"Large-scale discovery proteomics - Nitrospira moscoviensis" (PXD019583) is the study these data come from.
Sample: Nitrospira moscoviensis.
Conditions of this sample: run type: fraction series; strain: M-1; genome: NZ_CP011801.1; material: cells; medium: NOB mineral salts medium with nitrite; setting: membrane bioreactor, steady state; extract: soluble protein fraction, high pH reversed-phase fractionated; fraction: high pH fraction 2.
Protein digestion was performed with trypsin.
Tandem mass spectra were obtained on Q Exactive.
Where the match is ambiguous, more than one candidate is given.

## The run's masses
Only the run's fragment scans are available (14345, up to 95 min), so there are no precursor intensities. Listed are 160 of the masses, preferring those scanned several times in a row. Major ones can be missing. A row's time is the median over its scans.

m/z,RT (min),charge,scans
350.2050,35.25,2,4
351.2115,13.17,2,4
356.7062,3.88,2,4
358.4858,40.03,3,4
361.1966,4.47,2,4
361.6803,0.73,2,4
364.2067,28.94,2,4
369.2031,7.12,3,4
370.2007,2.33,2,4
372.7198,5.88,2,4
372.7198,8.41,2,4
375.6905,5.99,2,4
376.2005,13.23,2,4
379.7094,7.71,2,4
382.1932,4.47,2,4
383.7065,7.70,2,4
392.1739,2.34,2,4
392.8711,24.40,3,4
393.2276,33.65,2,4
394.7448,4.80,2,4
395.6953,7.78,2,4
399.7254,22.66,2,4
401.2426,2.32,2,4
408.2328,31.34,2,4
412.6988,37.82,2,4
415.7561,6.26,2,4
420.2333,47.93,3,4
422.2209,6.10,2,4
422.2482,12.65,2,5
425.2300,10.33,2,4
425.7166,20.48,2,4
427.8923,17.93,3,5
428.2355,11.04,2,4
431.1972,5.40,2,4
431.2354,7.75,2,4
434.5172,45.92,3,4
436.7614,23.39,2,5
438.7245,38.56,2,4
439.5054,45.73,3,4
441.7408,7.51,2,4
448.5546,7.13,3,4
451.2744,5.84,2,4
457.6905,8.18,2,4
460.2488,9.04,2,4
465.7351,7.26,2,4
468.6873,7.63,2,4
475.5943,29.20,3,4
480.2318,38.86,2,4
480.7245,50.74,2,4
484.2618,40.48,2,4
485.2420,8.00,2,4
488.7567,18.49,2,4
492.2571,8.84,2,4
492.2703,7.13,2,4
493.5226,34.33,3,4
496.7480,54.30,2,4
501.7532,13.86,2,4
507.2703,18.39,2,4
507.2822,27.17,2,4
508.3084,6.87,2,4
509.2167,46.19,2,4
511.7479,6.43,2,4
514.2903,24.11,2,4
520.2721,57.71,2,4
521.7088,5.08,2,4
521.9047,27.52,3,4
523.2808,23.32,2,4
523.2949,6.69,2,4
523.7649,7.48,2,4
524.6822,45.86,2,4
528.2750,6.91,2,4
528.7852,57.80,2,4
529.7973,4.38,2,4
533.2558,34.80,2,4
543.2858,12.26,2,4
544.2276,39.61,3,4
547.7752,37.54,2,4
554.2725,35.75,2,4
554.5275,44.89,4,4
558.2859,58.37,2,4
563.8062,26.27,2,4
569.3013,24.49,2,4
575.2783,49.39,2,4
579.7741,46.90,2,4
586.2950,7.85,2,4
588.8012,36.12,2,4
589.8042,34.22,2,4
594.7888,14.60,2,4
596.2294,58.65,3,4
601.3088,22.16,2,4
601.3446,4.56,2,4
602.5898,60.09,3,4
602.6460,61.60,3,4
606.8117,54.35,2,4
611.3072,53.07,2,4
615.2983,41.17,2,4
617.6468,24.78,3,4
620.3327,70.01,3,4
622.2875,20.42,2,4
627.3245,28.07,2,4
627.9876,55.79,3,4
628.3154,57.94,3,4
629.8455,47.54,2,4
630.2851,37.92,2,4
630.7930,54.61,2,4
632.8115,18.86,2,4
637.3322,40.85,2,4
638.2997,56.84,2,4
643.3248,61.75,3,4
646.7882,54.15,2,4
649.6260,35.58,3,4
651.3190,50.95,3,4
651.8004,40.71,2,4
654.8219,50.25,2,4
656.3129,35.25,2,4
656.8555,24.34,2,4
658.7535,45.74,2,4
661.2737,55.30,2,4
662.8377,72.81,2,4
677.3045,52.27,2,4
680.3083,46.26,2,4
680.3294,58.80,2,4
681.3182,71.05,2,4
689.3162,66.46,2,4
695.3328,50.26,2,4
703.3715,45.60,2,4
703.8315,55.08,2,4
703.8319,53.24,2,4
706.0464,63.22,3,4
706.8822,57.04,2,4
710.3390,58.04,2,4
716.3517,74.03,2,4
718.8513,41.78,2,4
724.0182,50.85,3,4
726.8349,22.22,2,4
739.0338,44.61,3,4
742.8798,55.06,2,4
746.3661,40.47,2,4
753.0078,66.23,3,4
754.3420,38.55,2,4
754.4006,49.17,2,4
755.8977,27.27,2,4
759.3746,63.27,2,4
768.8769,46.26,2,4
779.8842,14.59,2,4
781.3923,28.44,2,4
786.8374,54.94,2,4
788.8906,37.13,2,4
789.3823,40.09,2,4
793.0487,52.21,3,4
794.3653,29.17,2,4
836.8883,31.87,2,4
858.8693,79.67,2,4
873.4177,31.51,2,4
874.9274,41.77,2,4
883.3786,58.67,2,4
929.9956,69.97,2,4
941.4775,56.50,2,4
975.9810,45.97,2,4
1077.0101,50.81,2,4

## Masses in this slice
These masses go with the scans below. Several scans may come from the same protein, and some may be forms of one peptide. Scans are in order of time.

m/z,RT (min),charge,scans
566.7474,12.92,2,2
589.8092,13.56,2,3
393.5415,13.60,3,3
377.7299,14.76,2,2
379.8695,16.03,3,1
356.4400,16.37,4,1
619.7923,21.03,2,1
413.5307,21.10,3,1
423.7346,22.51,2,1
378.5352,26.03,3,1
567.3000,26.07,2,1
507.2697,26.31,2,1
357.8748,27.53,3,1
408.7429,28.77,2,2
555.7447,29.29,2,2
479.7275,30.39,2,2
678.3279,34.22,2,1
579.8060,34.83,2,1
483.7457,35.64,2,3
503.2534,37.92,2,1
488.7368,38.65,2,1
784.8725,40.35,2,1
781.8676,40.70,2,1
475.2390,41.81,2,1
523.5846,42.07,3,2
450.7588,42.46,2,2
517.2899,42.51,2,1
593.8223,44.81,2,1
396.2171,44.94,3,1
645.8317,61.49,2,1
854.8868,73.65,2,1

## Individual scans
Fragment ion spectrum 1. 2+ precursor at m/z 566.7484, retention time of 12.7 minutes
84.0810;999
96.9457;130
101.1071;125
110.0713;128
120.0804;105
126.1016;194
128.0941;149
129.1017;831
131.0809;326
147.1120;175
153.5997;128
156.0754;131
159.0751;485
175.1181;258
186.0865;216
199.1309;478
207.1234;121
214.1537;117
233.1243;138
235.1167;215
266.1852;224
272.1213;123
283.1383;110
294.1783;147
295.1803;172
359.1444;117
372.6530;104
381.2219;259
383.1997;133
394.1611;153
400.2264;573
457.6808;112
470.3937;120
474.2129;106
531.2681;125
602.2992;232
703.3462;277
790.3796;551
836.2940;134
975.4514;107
Interpreted peaks: no assignments
Best match: unidentified

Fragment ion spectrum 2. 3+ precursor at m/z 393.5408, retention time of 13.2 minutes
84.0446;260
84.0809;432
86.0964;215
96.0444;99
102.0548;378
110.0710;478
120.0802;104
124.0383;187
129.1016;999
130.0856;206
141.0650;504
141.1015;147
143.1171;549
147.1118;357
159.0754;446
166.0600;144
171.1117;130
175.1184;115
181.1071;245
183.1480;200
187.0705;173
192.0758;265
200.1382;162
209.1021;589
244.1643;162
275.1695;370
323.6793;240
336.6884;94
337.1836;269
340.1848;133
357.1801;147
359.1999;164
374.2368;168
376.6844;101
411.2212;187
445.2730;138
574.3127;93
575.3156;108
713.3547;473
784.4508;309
Interpreted peaks: 147.11 [y1 +K]; 275.17 [y3 +GA]; 374.24 [y4 +V]; 445.27 [y5 +A]; 574.31 [y6 +E]; 784.45 [y8 +PI]; 187.07 [b2 +GE]; 129.10 [y1-H2O]; 130.09 [y1-NH3]; 200.14 [y2-H2O]; 159.08 [a2]; 340.18 [PIE internal]; 411.22 [PIEA internal]; 84.04 [E-H2O immonium]; 84.08 [K-NH3 immonium]; 86.10 [L/I immonium]; 102.05 [E immonium]; 110.07 [H immonium]
Best match: GEAHPIEAVGAK [0.99]

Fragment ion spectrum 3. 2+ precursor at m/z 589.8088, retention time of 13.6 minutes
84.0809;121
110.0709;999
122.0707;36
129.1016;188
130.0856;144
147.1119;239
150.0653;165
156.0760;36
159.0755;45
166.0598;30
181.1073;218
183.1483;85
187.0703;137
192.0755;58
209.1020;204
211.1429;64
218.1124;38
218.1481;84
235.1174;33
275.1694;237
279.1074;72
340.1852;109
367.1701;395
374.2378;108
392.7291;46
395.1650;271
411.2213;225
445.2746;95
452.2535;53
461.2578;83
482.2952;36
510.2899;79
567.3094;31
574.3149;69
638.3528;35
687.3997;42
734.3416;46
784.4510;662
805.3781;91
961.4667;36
The same neutral mass as scan 2, in a different charge state and at about the same time. The peaks in common include scan 2's b2, y1, y3, y4, y5, y6 and y8.
Interpreted peaks: 147.11 [y1 +K]; 218.15 [y2 +A]; 275.17 [y3 +G]; 374.24 [y4 +V]; 445.27 [y5 +A]; 574.31 [y6 +E]; 687.40 [y7 +I]; 784.45 [y8 +P]; 392.73 [y8^2]; 461.26 [y9^2 +H]; 187.07 [b2 +GE]; 395.17 [b4 +AH]; 734.34 [b7 +PIE]; 805.38 [b8 +A]; 961.47 [b10 +VG]; 129.10 [y1-H2O]; 130.09 [y1-NH3]; 452.25 [y9-H2O^2]; 159.08 [a2]; 367.17 [a4]; 181.11 [AH-CO internal]; 183.15 [PI-CO internal]; 209.10 [AH internal]; 211.14 [PI internal]; 235.12 [HP internal]; 340.19 [PIE internal]; 411.22 [PIEA internal]; 510.29 [PIEAV internal]; 567.31 [PIEAVG internal]; 84.08 [K-NH3 immonium]; 110.07 [H immonium]
Best match: GEAHPIEAVGAK [0.99]

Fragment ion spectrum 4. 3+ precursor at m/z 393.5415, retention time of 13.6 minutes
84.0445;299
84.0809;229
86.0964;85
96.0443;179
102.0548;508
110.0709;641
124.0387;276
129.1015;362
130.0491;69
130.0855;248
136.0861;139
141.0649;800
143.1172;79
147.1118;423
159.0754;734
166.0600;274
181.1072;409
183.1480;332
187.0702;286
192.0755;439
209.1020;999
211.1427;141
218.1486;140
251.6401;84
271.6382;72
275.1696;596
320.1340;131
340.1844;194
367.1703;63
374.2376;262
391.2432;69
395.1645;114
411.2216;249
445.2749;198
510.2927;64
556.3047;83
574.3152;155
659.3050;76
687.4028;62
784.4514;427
Same neutral mass as scan 3, in a different charge state and at about the same time. Recurring here: scan 3's y1, y2, y3, y4, y5, y6, y7 and y8.
Interpreted peaks: 147.11 [y1 +K]; 218.15 [y2 +A]; 275.17 [y3 +G]; 374.24 [y4 +V]; 445.27 [y5 +A]; 574.32 [y6 +E]; 687.40 [y7 +I]; 784.45 [y8 +P]; 187.07 [b2 +GE]; 395.16 [b4 +AH]; 129.10 [y1-H2O]; 130.09 [y1-NH3]; 556.30 [y6-H2O]; 159.08 [a2]; 367.17 [a4]; 181.11 [AH-CO internal]; 183.15 [PI-CO internal]; 209.10 [AH internal]; 211.14 [PI internal]; 340.18 [PIE internal]; 411.22 [PIEA internal]; 510.29 [PIEAV internal]; 84.04 [E-H2O immonium]; 84.08 [K-NH3 immonium]; 86.10 [L/I immonium]; 102.05 [E immonium]; 110.07 [H immonium]
Best match: GEAHPIEAVGAK [0.99]

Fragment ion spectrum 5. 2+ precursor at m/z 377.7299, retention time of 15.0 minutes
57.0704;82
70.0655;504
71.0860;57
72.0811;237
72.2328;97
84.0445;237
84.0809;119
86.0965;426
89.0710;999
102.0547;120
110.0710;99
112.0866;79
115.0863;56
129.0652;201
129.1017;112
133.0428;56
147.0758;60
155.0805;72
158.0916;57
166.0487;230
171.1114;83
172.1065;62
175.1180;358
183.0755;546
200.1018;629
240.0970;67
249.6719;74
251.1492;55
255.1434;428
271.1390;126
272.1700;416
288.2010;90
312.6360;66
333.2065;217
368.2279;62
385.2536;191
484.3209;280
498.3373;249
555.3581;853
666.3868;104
Interpreted peaks: 175.12 [y1 +R]; 272.17 [y2 +P]; 385.25 [y3 +I]; 484.32 [y4 +V]; 555.36 [y5 +A]; 200.10 [b2 +AQ]; 271.14 [b3 +A]; 158.09 [y1-NH3]; 255.14 [y2-NH3]; 368.23 [y3-NH3]; 666.39 [y6-NH3]; 183.08 [b2-NH3]; 172.11 [a2]; 171.11 [AV internal]; 70.07 [P immonium]; 72.08 [V immonium]; 84.04 [Q-NH3 immonium]; 86.10 [L/I immonium]; 112.09 [R-NH3 immonium]
Best match: AQAVIPR [0.99]

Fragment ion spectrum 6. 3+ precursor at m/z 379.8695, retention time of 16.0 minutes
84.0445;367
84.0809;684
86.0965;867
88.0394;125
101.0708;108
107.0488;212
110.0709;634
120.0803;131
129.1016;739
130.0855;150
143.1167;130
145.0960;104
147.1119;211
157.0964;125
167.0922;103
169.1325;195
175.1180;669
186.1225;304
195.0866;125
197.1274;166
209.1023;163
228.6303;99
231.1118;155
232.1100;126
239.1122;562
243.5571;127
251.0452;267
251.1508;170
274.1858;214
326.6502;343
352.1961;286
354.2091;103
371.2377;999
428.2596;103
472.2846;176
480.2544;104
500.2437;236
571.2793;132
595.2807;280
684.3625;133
Interpreted peaks: 175.12 [y1 +R]; 274.19 [y2 +V]; 371.24 [y3 +P]; 186.12 [y3^2]; 472.28 [y4 +T]; 239.11 [b2 +TH]; 352.20 [b3 +L]; 480.25 [b4 +Q]; 595.28 [b5 +D]; 354.21 [y3-NH3]; 169.13 [PV-CO internal]; 197.13 [PV internal]; 251.15 [HL internal]; 84.04 [Q-NH3 immonium]; 86.10 [L/I immonium]; 88.04 [D immonium]; 101.07 [Q immonium]; 110.07 [H immonium]
Best match: THLQDATPVR [0.99]

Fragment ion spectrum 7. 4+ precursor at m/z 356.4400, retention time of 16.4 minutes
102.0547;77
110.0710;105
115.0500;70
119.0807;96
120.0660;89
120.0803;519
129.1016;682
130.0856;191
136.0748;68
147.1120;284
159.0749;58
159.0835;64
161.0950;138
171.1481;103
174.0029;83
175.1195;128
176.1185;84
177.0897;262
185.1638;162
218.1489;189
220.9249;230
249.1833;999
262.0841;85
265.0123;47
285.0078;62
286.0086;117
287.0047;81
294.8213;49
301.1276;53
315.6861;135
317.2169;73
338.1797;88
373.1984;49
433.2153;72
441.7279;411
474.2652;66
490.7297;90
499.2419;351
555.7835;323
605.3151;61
Interpreted peaks: 175.12 [y1 +R]; 474.27 [y4 +PTT]; 315.69 [y5^2 +R]; 373.20 [y6^2 +D]; 441.73 [y7^2 +H]; 294.82 [y7^3]; 499.24 [y8^2 +D]; 555.78 [y9^2 +I]; 605.32 [y10^2 +V]; 115.05 [b2 +GG]; 433.22 [y7-NH3^2]; 490.73 [y8-NH3^2]; 110.07 [H immonium]
Best match: GGVVIDHDRPTTR [0.99]

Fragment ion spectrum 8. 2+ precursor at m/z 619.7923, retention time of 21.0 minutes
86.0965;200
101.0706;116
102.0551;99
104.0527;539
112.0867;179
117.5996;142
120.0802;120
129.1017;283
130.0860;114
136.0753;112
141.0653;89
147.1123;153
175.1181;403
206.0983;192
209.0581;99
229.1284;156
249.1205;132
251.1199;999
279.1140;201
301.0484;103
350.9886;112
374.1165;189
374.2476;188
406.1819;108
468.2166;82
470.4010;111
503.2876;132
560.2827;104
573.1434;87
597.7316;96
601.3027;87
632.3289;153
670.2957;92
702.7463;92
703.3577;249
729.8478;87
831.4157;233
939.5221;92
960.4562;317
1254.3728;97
Interpreted peaks: 147.11 [y1 +K]; 374.25 [y3 +AR]; 503.29 [y4 +E]; 632.33 [y5 +E]; 703.36 [y6 +A]; 831.42 [y7 +Q]; 960.46 [y8 +E]; 279.11 [b2 +MF]; 129.10 [y1-H2O]; 130.09 [y1-NH3]; 251.12 [a2]; 101.07 [Q immonium]; 102.06 [E immonium]; 104.05 [M immonium]; 112.09 [R-NH3 immonium]; 120.08 [F immonium]
Best match: MFEQAEEARK [0.99]

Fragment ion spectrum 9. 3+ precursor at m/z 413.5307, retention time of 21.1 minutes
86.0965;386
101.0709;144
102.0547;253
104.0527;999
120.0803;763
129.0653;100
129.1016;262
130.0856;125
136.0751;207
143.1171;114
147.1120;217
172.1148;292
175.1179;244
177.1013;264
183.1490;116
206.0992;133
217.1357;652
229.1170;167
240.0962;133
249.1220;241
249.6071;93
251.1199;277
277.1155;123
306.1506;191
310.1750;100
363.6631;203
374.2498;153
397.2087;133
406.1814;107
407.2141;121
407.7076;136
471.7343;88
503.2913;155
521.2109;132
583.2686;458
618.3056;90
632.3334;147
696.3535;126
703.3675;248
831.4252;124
Same neutral mass as scan 8, at another charge and at about the same time. The peaks in common include that scan's y1, y3, y4, y5, y6 and y7.
Interpreted peaks: 147.11 [y1 +K]; 374.25 [y3 +AR]; 503.29 [y4 +E]; 632.33 [y5 +E]; 703.37 [y6 +A]; 831.43 [y7 +Q]; 129.10 [y1-H2O]; 130.09 [y1-NH3]; 407.21 [y7-H2O^2]; 407.71 [y7-NH3^2]; 471.73 [y8-H2O^2]; 251.12 [a2]; 101.07 [Q immonium]; 102.05 [E immonium]; 104.05 [M immonium]; 120.08 [F immonium]
Best match: MFEQAEEARK [0.99]

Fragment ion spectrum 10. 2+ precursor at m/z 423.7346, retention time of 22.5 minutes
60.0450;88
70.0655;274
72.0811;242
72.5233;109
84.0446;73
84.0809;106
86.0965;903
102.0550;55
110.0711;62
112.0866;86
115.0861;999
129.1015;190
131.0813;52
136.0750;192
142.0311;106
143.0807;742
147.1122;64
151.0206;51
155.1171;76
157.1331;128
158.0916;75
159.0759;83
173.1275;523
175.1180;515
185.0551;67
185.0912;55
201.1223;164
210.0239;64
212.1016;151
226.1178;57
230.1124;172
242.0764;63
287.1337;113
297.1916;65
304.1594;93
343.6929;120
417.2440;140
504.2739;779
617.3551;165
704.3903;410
Interpreted peaks: 175.12 [y1 +R]; 304.16 [y2 +E]; 417.24 [y3 +I]; 504.27 [y4 +S]; 617.36 [y5 +L]; 704.39 [y6 +S]; 143.08 [b2 +AA]; 230.11 [b3 +S]; 158.09 [y1-NH3]; 287.13 [y2-NH3]; 343.69 [y6-H2O^2]; 212.10 [b3-H2O]; 115.09 [a2]; 131.08 [AS-CO internal]; 159.08 [AS internal]; 173.13 [SL-CO internal]; 201.12 [SL internal]; 60.05 [S immonium]; 84.04 [E-H2O immonium]; 86.10 [L/I immonium]; 102.06 [E immonium]; 112.09 [R-NH3 immonium]
Best match: AASLSIER [0.99]

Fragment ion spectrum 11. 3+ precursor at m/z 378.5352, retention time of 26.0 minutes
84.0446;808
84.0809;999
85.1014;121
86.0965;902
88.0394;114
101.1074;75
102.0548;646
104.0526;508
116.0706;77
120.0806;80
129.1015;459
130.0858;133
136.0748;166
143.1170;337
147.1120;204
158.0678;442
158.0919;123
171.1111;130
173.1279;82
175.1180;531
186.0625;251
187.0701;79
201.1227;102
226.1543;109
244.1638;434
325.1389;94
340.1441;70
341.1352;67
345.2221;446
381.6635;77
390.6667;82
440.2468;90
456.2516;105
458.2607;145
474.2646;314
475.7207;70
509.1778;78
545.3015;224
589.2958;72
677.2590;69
Interpreted peaks: 175.12 [y1 +R]; 345.22 [y3 +GL]; 474.26 [y4 +E]; 545.30 [y5 +A]; 458.26 [b4]; 589.30 [b5 +M]; 158.09 [y1-NH3]; 456.25 [y4-H2O]; 440.25 [b4-H2O]; 101.11 [a1]; 84.04 [E-H2O immonium]; 84.08 [K-NH3 immonium]; 86.10 [L/I immonium]; 102.05 [E immonium]; 104.05 [M immonium]
Best match: KSIEMAEGLR [0.99]

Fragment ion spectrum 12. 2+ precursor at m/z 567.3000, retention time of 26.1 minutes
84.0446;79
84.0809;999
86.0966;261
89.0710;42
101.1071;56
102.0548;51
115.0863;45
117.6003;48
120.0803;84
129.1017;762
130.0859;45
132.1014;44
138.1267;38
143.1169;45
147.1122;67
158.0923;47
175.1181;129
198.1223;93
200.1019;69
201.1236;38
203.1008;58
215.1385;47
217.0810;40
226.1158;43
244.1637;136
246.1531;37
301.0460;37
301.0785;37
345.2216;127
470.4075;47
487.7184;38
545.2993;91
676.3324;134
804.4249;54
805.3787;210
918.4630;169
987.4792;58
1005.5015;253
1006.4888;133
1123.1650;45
Same neutral mass as scan 11, at another charge and at about the same time. Shared peaks include that scan's y1, y3 and y5.
Interpreted peaks: 175.12 [y1 +R]; 345.22 [y3 +GL]; 545.30 [y5 +AE]; 676.33 [y6 +M]; 805.38 [y7 +E]; 918.46 [y8 +I]; 1005.50 [y9 +S]; 158.09 [y1-NH3]; 987.48 [y9-H2O]; 198.12 [b2-H2O]; 101.11 [a1]; 84.04 [E-H2O immonium]; 84.08 [K-NH3 immonium]; 86.10 [L/I immonium]; 102.05 [E immonium]
Best match: KSIEMAEGLR [0.99]

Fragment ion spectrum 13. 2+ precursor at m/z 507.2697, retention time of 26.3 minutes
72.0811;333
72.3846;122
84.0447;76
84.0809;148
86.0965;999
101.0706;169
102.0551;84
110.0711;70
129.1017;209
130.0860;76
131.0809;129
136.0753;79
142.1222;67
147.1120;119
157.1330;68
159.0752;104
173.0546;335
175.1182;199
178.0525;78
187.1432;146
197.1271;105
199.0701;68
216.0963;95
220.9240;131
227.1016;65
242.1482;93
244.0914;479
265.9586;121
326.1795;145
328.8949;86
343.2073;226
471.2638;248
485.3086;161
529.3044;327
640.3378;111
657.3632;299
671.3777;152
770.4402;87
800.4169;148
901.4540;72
Interpreted peaks: 175.12 [y1 +R]; 343.21 [y3 +PA]; 529.30 [y5 +SV]; 657.36 [y6 +Q]; 770.44 [y7 +L]; 173.05 [b2 +DG]; 244.09 [b3 +A]; 326.18 [y3-NH3]; 640.34 [y6-NH3]; 216.10 [a3]; 197.13 [VP internal]; 242.15 [LQ internal]; 72.08 [V immonium]; 84.04 [Q-NH3 immonium]; 86.10 [L/I immonium]; 101.07 [Q immonium]
Best match: DGALQSVPAR [0.99]

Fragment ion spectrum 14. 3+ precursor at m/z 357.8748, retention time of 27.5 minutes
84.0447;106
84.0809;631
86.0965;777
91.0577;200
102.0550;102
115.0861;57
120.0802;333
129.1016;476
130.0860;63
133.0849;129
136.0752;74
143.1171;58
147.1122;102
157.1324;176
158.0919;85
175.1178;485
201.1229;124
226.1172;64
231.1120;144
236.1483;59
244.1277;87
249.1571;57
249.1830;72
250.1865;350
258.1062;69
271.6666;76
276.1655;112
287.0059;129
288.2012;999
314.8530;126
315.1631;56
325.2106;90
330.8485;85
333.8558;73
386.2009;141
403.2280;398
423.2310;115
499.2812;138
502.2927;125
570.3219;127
Interpreted peaks: 175.12 [y1 +R]; 288.20 [y2 +L]; 403.23 [y3 +D]; 502.29 [y4 +V]; 499.28 [b5]; 570.32 [b6 +A]; 158.09 [y1-NH3]; 386.20 [y3-NH3]; 157.13 [a2]; 244.13 [KD internal]; 258.11 [DAA internal]; 315.16 [KDA internal]; 84.08 [K-NH3 immonium]; 86.10 [L/I immonium]
Best match: ALKDAAVDLR [0.99]

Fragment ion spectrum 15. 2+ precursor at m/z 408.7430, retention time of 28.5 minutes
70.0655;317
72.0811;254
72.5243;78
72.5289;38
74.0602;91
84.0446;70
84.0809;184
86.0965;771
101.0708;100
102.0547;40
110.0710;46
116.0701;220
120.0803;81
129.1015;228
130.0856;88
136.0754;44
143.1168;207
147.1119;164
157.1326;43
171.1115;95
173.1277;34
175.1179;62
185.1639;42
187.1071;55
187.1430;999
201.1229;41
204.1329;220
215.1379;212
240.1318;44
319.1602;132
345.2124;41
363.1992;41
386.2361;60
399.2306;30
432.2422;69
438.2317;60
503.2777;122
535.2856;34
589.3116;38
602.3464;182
Interpreted peaks: 147.11 [y1 +K]; 204.13 [y2 +G]; 319.16 [y3 +D]; 432.24 [y4 +L]; 503.28 [y5 +A]; 602.35 [y6 +V]; 215.14 [b2 +TL]; 129.10 [y1-H2O]; 130.09 [y1-NH3]; 187.11 [y2-NH3]; 74.06 [a1]; 187.14 [a2]; 143.12 [VA-CO internal]; 171.11 [VA internal]; 72.08 [V immonium]; 84.08 [K-NH3 immonium]; 86.10 [L/I immonium]
Best match: TLVALDGK [0.99]

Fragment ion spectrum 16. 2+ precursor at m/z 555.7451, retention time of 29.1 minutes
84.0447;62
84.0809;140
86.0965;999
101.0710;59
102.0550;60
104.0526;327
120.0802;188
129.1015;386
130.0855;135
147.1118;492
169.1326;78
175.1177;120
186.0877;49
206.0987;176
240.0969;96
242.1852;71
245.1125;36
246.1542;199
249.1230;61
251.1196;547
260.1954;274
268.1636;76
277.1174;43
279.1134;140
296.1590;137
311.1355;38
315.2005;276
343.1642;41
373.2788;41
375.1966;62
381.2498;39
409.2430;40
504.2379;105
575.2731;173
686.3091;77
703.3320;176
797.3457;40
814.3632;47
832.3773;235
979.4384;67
Compared with scan 8, the neutral mass is about 128.09 Da lighter. Recurring here: scan 8's b2. Moved by the same mass: that scan's y3 to 246.15 (y2 here), y4 to 375.20 (y3 here), y5 to 504.24 (y4 here), y6 to 575.27 (y5 here), y7 to 703.33 (y6 here).
Interpreted peaks: 175.12 [y1 +R]; 246.15 [y2 +A]; 375.20 [y3 +E]; 504.24 [y4 +E]; 575.27 [y5 +A]; 703.33 [y6 +Q]; 832.38 [y7 +E]; 979.44 [y8 +F]; 279.11 [b2 +MF]; 686.31 [y6-NH3]; 343.16 [y6-H2O^2]; 814.36 [y7-H2O]; 251.12 [a2]; 84.04 [E-H2O immonium]; 101.07 [Q immonium]; 102.06 [E immonium]; 104.05 [M immonium]; 120.08 [F immonium]
Best match: MFEQAEEAR [0.99]

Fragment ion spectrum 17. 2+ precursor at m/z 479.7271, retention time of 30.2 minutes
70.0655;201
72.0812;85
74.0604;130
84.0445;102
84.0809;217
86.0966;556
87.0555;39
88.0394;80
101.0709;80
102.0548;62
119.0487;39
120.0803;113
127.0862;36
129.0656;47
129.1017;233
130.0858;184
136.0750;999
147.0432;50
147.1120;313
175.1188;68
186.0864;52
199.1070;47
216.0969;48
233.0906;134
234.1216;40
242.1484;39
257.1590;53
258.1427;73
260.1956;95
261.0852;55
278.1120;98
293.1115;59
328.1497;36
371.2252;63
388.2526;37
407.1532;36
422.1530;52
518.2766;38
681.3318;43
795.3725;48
Interpreted peaks: 147.11 [y1 +K]; 260.20 [y2 +I]; 518.28 [y4 +EE]; 681.33 [y5 +Y]; 795.37 [y6 +N]; 278.11 [b2 +YN]; 129.10 [y1-H2O]; 130.09 [y1-NH3]; 371.23 [y3-H2O]; 261.09 [b2-NH3]; 293.11 [YE internal]; 407.15 [NYE internal]; 422.15 [YEE internal]; 84.04 [E-H2O immonium]; 84.08 [K-NH3 immonium]; 86.10 [L/I immonium]; 87.06 [N immonium]; 102.05 [E immonium]; 136.08 [Y immonium]
Best match: YNYEEIK [0.99]

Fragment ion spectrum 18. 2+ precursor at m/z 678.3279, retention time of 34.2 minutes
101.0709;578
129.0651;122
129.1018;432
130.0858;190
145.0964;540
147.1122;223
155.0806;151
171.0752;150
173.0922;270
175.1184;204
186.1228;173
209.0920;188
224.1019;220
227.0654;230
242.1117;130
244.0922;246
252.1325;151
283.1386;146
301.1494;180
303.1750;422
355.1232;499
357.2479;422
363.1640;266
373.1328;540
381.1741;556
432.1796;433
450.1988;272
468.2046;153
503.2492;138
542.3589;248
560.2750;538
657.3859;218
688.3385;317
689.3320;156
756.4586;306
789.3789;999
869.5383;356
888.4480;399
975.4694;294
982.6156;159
Interpreted peaks: 175.12 [y1 +R]; 303.18 [y2 +Q]; 503.25 [y4 +AE]; 560.28 [y5 +G]; 688.34 [y6 +Q]; 789.38 [y7 +T]; 888.45 [y8 +V]; 975.47 [y9 +S]; 209.09 [b2 +[Gln->pyro-Glu]-QP]; 381.17 [b4 +AT]; 468.20 [b5 +S]; 363.16 [b4-H2O]; 450.20 [b5-H2O]; 252.13 [a3]; 129.07 [GA internal]; 145.10 [AT-CO internal]; 155.08 [AT-H2O internal]; 173.09 [AT internal]; 101.07 [Q immonium]
Best match: [Gln->pyro-Glu]-QPATSVTQGAEQR [0.99]
Likely also present: EDQILVDGKPIK/2 at m/z 677.88, with 147.11 [y1]; 357.25 [y3]; 373.13 [b3]; 542.36 [y5]; 657.39 [y6]; 756.46 [y7]; 869.54 [y8]; 982.62 [y9]

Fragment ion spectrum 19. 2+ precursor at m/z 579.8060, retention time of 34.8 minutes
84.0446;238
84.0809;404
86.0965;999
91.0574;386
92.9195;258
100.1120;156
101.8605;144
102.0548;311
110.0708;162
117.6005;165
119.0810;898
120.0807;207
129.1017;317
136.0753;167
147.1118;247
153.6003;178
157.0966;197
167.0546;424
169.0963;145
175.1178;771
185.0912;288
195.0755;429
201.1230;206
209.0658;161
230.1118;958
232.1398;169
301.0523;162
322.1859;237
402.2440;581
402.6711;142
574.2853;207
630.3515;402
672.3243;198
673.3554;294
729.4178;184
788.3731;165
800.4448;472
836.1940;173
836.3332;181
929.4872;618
Interpreted peaks: 175.12 [y1 +R]; 232.14 [y2 +G]; 402.24 [y4 +AV]; 630.35 [y6 +ID]; 729.42 [y7 +V]; 800.44 [y8 +A]; 929.49 [y9 +E]; 230.11 [b2 +TQ]; 84.04 [E-H2O immonium]; 86.10 [L/I immonium]; 102.05 [E immonium]
Best match: TQEAVIDAVGR [0.99]

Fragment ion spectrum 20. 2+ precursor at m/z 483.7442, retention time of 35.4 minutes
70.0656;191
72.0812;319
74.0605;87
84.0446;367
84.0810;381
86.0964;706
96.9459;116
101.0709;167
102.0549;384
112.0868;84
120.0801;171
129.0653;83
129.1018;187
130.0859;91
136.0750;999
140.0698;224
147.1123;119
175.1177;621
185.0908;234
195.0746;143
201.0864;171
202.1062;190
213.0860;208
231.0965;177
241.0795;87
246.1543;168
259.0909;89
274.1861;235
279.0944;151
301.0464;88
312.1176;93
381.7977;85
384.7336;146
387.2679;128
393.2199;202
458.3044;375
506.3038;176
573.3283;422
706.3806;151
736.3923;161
Interpreted peaks: 175.12 [y1 +R]; 274.19 [y2 +V]; 387.27 [y3 +L]; 458.30 [y4 +A]; 573.33 [y5 +D]; 736.39 [y6 +Y]; 231.10 [b2 +ET]; 213.09 [b2-H2O]; 102.05 [a1]; 279.09 [YD internal]; 72.08 [V immonium]; 74.06 [T immonium]; 84.04 [E-H2O immonium]; 86.10 [L/I immonium]; 112.09 [R-NH3 immonium]; 136.08 [Y immonium]
Best match: ETYDALVR [0.99]

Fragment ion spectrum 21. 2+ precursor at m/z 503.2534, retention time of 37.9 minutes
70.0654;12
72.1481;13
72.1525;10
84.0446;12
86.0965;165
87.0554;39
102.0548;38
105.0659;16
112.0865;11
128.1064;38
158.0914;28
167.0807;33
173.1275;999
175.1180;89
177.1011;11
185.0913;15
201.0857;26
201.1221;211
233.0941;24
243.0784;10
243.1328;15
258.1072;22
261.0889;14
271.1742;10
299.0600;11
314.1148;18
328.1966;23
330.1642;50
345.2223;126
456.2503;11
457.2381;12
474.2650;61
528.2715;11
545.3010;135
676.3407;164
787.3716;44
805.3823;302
Relative to scan 11, this peptide measures about 128.09 Da lighter. The peaks in common include that scan's y1, y3, y4 and y5. Moved by the same mass: that scan's b4 to 330.16 (b3 here).
Interpreted peaks: 175.12 [y1 +R]; 345.22 [y3 +GL]; 474.27 [y4 +E]; 545.30 [y5 +A]; 676.34 [y6 +M]; 805.38 [y7 +E]; 201.12 [b2 +SI]; 330.16 [b3 +E]; 158.09 [y1-NH3]; 271.17 [y2-NH3]; 328.20 [y3-NH3]; 456.25 [y4-H2O]; 457.24 [y4-NH3]; 528.27 [y5-NH3]; 787.37 [y7-H2O]; 173.13 [a2]; 201.09 [AE internal]; 233.09 [EM-CO internal]; 243.08 [EM-H2O internal]; 243.13 [IE internal]; 258.11 [AEG internal]; 261.09 [EM internal]; 84.04 [E-H2O immonium]; 86.10 [L/I immonium]; 102.05 [E immonium]; 112.09 [R-NH3 immonium]
Best match: SIEMAEGLR [0.99]

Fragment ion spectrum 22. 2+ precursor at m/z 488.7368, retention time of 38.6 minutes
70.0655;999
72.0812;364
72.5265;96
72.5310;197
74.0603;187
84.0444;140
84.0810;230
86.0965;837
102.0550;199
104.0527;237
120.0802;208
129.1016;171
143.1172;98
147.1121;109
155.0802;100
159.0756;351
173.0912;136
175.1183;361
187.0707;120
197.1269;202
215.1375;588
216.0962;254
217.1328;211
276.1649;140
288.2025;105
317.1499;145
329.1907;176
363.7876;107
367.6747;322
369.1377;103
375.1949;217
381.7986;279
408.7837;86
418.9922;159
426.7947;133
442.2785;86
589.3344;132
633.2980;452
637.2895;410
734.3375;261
Interpreted peaks: 175.12 [y1 +R]; 375.19 [y3 +AE]; 637.29 [y5 +FD]; 734.34 [y6 +P]; 367.67 [y6^2]; 102.06 [a1]; 215.14 [a2]; 159.08 [DA-CO internal]; 187.07 [DA internal]; 70.07 [P immonium]; 84.04 [E-H2O immonium]; 86.10 [L/I immonium]; 120.08 [F immonium]
Best match: EIPFDAER [0.55]

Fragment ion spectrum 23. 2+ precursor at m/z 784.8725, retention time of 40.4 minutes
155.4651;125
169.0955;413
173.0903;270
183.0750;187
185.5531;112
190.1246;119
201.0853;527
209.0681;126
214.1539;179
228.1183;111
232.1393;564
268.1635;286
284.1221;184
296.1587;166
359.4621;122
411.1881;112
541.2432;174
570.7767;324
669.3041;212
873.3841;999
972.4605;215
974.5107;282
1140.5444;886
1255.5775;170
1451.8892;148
Interpreted peaks: 232.14 [y2 +GR]; 541.24 [y5 +GHN[Deamidated]]; 669.30 [y6 +Q]; 873.38 [y8 +GF]; 972.46 [y9 +V]; 1140.54 [y11 +PA]; 570.78 [y11^2]; 1255.58 [y12 +D]; 201.09 [b2 +EA]; 183.08 [b2-H2O]; 296.16 [b3-H2O]; 411.19 [b4-H2O]; 173.09 [a2]; 169.10 [PA internal]; 268.16 [PAV internal]; 284.12 [DPA internal]
Best match: EAIDPAVGFQGHN[Deamidated]GR [0.99]

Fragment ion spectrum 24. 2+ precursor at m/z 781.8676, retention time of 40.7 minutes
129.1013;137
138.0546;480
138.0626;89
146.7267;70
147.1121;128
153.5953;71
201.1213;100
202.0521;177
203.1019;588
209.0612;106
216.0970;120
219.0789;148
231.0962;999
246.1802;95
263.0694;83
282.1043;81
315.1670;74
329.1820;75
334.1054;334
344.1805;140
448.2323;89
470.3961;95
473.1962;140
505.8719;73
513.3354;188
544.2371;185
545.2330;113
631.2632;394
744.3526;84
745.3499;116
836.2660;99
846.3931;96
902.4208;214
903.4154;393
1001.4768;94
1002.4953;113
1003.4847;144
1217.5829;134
Interpreted peaks: 147.11 [y1 +K]; 246.18 [y2 +V]; 513.34 [y5 +PAV]; 219.08 [b2 +AM[Oxidation]]; 334.11 [b3 +D]; 129.10 [y1-H2O]
Best match: AM[Oxidation]DATDDLSNPAVVK [0.90]

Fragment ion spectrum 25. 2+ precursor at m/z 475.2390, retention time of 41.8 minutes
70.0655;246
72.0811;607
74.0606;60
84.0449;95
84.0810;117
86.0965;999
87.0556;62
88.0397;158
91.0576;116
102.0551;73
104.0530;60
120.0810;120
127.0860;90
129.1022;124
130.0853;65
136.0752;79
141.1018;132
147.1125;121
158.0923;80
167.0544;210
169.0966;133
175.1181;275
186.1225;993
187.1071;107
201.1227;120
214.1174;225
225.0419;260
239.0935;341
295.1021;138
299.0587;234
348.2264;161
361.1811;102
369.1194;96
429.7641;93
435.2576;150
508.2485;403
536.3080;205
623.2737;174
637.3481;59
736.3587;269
Interpreted peaks: 175.12 [y1 +R]; 361.18 [y3 +GE]; 508.25 [y4 +F]; 623.27 [y5 +D]; 736.36 [y6 +I]; 214.12 [b2 +NV]; 158.09 [y1-NH3]; 87.06 [a1]; 186.12 [a2]; 72.08 [V immonium]; 84.04 [E-H2O immonium]; 86.10 [L/I immonium]; 88.04 [D immonium]; 102.06 [E immonium]; 120.08 [F immonium]
Best match: NVIDFGER [0.99]

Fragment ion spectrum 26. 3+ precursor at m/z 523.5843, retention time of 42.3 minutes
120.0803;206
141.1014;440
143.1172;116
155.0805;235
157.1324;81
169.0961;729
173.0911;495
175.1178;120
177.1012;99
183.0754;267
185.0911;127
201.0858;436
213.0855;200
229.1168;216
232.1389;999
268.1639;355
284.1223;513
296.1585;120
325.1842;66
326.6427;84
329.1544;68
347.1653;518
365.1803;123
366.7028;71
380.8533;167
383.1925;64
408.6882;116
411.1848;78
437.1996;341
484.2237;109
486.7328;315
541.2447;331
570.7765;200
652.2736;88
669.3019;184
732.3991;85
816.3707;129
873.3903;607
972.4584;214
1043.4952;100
Same neutral mass as scan 23, in a different charge state, but 2 min later. Recurring here: that scan's b2, y2, y5, y6, y8, y9 and y11^2.
Interpreted peaks: 175.12 [y1 +R]; 232.14 [y2 +G]; 347.17 [y3 +N[Deamidated]]; 484.22 [y4 +H]; 541.24 [y5 +G]; 669.30 [y6 +Q]; 816.37 [y7 +F]; 408.69 [y7^2]; 873.39 [y8 +G]; 437.20 [y8^2]; 972.46 [y9 +V]; 486.73 [y9^2]; 1043.50 [y10 +A]; 570.78 [y11^2 +P]; 201.09 [b2 +EA]; 329.15 [y3-H2O]; 652.27 [y6-NH3]; 326.64 [y6-NH3^2]; 183.08 [b2-H2O]; 296.16 [b3-H2O]; 411.18 [b4-H2O]; 173.09 [a2]; 141.10 [PA-CO internal]; 169.10 [PA internal]; 185.09 [DP-CO internal]; 213.09 [DP internal]; 229.12 [ID internal]; 268.16 [PAV internal]; 284.12 [DPA internal]; 325.18 [PAVG internal]; 383.19 [DPAV internal]; 120.08 [F immonium]
Best match: EAIDPAVGFQGHN[Deamidated]GR [0.99]

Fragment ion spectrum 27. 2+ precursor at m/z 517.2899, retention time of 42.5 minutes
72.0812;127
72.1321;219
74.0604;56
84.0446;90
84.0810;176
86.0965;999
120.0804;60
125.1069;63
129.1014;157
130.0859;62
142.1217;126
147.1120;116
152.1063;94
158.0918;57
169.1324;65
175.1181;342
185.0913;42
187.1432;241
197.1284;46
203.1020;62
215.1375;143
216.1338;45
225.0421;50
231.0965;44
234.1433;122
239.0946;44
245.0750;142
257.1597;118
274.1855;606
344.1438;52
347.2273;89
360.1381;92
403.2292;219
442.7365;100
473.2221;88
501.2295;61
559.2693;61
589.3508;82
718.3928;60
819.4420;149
Interpreted peaks: 147.11 [y1 +K]; 234.14 [y2 +S]; 347.23 [y3 +L]; 589.35 [y5 +EL]; 718.39 [y6 +E]; 819.44 [y7 +T]; 215.14 [b2 +LT]; 129.10 [y1-H2O]; 130.09 [y1-NH3]; 216.13 [y2-H2O]; 197.13 [b2-H2O]; 187.14 [a2]; 360.14 [TEE internal]; 473.22 [TEEL internal]; 74.06 [T immonium]; 84.04 [E-H2O immonium]; 84.08 [K-NH3 immonium]; 86.10 [L/I immonium]
Best match: LTTEELLSK [0.99]

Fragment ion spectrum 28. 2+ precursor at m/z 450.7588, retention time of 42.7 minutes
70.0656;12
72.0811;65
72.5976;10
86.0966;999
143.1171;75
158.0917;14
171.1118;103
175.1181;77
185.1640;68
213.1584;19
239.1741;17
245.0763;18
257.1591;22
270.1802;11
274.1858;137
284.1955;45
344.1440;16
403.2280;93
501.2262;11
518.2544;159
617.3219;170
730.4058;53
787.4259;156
Interpreted peaks: 175.12 [y1 +R]; 274.19 [y2 +V]; 403.23 [y3 +E]; 518.25 [y4 +D]; 617.32 [y5 +V]; 730.41 [y6 +L]; 787.43 [y7 +G]; 171.11 [b2 +LG]; 284.20 [b3 +L]; 158.09 [y1-NH3]; 257.16 [y2-NH3]; 501.23 [y4-NH3]; 143.12 [a2]; 185.16 [LV-CO internal]; 213.16 [LV internal]; 245.08 [DE internal]; 270.18 [GLV internal]; 344.14 [VDE internal]; 72.08 [V immonium]; 86.10 [L/I immonium]
Best match: LGLVDEVR [0.99]

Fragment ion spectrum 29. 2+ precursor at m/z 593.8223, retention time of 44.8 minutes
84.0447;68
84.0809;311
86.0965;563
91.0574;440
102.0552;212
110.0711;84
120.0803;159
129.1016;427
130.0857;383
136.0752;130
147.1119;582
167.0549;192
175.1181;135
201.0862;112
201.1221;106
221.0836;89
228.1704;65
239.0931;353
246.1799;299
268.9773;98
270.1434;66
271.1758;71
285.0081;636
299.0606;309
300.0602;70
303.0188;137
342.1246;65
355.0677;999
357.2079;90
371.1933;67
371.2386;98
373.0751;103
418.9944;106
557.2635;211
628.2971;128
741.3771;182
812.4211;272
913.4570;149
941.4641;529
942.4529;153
Interpreted peaks: 147.11 [y1 +K]; 246.18 [y2 +V]; 557.26 [b5]; 628.30 [b6 +A]; 741.38 [b7 +L]; 371.19 [b7^2]; 812.42 [b8 +A]; 941.46 [b9 +E]; 129.10 [y1-H2O]; 130.09 [y1-NH3]; 228.17 [y2-H2O]; 357.21 [y3-H2O]; 84.04 [E-H2O immonium]; 84.08 [K-NH3 immonium]; 86.10 [L/I immonium]; 102.06 [E immonium]
Best match: GRLDDALAEVK [0.99]

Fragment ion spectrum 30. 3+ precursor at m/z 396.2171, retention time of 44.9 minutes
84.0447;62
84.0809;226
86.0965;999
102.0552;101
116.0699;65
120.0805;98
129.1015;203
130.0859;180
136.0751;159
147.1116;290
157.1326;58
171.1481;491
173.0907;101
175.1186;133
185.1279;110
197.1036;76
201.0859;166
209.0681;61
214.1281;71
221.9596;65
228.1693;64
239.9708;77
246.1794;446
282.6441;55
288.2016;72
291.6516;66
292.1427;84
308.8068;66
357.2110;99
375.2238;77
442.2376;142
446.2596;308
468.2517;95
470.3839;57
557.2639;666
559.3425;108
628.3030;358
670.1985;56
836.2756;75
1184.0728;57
Same neutral mass as scan 29, at another charge and at about the same time. Shared peaks include that scan's b5, b6, y1 and y2.
Interpreted peaks: 147.11 [y1 +K]; 246.18 [y2 +V]; 375.22 [y3 +E]; 446.26 [y4 +A]; 559.34 [y5 +L]; 214.13 [b2 +GR]; 442.24 [b4 +LD]; 557.26 [b5 +D]; 628.30 [b6 +A]; 129.10 [y1-H2O]; 130.09 [y1-NH3]; 228.17 [y2-H2O]; 357.21 [y3-H2O]; 197.10 [b2-NH3]; 157.13 [AL-CO internal]; 173.09 [AE-CO internal]; 185.13 [AL internal]; 201.09 [AE internal]; 84.04 [E-H2O immonium]; 84.08 [K-NH3 immonium]; 86.10 [L/I immonium]; 102.06 [E immonium]
Best match: GRLDDALAEVK [0.99]

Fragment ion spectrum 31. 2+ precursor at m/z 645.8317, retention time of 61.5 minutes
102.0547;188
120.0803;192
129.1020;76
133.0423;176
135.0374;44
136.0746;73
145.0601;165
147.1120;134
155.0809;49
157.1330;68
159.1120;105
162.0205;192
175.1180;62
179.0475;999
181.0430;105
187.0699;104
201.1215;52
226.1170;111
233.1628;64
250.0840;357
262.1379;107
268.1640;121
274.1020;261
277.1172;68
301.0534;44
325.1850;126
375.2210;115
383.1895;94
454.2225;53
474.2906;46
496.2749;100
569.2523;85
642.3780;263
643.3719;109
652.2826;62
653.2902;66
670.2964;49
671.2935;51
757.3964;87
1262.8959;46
Interpreted peaks: 147.11 [y1 +K]; 262.14 [y2 +D]; 375.22 [y3 +I]; 474.29 [y4 +V]; 642.38 [y6 +PA]; 145.06 [b2 +SG]; 274.10 [b3 +E]; 129.10 [y1-H2O]; 268.16 [PAV internal]; 383.19 [DPAV internal]; 496.27 [PAVID internal]; 102.05 [E immonium]; 120.08 [F immonium]
Best match: SGEFLDPAVIDK [0.99]

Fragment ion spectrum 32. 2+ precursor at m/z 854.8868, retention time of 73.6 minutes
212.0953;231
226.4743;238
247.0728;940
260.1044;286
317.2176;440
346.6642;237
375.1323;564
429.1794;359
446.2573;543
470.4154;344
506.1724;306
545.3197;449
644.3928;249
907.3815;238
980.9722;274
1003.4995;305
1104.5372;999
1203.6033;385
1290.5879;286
Interpreted peaks: 317.22 [y3 +GIK]; 446.26 [y4 +E]; 545.32 [y5 +V]; 644.39 [y6 +V]; 1003.50 [y9 +DDE]; 1104.54 [y10 +T]; 1203.60 [y11 +V]; 260.10 [b3 +GAM]; 375.13 [b4 +D]; 506.17 [b5 +M]; 247.07 [MD internal]
Best match: GAMDMVTDDEVVEGIK [0.99]

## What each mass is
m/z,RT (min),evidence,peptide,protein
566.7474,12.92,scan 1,no label,-
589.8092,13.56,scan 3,GEAHPIEAVGAK,ilvC
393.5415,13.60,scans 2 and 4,GEAHPIEAVGAK,ilvC
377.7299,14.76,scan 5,AQAVIPR,lpxD
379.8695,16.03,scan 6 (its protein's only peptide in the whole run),THLQDATPVR,fumC (rests on one peptide)
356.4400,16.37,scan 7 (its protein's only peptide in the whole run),GGVVIDHDRPTTR,rfaEa (rests on one peptide)
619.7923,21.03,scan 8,MFEQAEEARK,Uncharacterized protein (A0A0K2GHC3)
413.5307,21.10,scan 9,MFEQAEEARK,Uncharacterized protein (A0A0K2GHC3)
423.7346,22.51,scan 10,AASLSIER,Putative heavy metal efflux pump protein CzcC (A0A0K2GFD8)
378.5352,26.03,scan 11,KSIEMAEGLR,Uncharacterized protein (A0A0K2GHC3)
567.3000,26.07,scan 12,KSIEMAEGLR,Uncharacterized protein (A0A0K2GHC3)
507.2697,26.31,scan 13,DGALQSVPAR,yloB
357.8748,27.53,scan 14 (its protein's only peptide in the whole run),ALKDAAVDLR,aroE (rests on one peptide)
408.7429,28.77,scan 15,TLVALDGK,sucC
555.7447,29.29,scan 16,MFEQAEEAR,Uncharacterized protein (A0A0K2GHC3)
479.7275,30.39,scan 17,YNYEEIK,thrC
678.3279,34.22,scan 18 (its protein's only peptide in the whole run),[Gln->pyro-Glu]-QPATSVTQGAEQR,atoC (rests on one peptide)
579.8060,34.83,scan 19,TQEAVIDAVGR,thrC
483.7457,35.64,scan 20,ETYDALVR,C-methyltransferase (A0A0K2GGB2)
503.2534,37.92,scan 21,SIEMAEGLR,Uncharacterized protein (A0A0K2GHC3)
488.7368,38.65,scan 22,EIPFDAER (uncertain),"yloB, if the peptide is right"
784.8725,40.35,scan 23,EAIDPAVGFQGHN[Deamidated]GR,sucC
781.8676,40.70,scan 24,AM[Oxidation]DATDDLSNPAVVK,kdsB
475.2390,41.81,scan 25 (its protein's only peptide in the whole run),NVIDFGER,OmpA/MotB domain protein (A0A0K2GFK3) (rests on one peptide)
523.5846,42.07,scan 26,EAIDPAVGFQGHN[Deamidated]GR,sucC
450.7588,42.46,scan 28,LGLVDEVR,thrC
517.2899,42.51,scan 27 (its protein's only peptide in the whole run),LTTEELLSK,Putative Patatin-like phospholipase (A0A0K2GER8) (rests on one peptide)
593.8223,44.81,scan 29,GRLDDALAEVK,Uncharacterized protein (A0A0K2GHC3)
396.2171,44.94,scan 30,GRLDDALAEVK,Uncharacterized protein (A0A0K2GHC3)
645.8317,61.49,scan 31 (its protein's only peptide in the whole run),SGEFLDPAVIDK,"Outer membrane lipoprotein, Slp family (A0A0K2GDN9) (rests on one peptide)"
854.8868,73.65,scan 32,GAMDMVTDDEVVEGIK,thrC

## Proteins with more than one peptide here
- Scans 8, 9, 11, 12, 16, 21, 29 and 30: 5 peptides of Uncharacterized protein (NITMOv2_3620, A0A0K2GHC3). These scans cover residues 58-78 and 245-254 of its 270 residues.
- Scans 15, 23 and 26: 2 peptides of Succinate--CoA ligase [ADP-forming] subunit beta (sucC, A0A0K2G945). These scans cover residues 147-161 and 211-218 of its 392 residues.
- Scans 17, 19, 28 and 32: 4 peptides of Threonine synthase (thrC, A0A0K2GD70). These scans cover residues 35-41, 255-262, 319-334 and 381-391 of its 416 residues.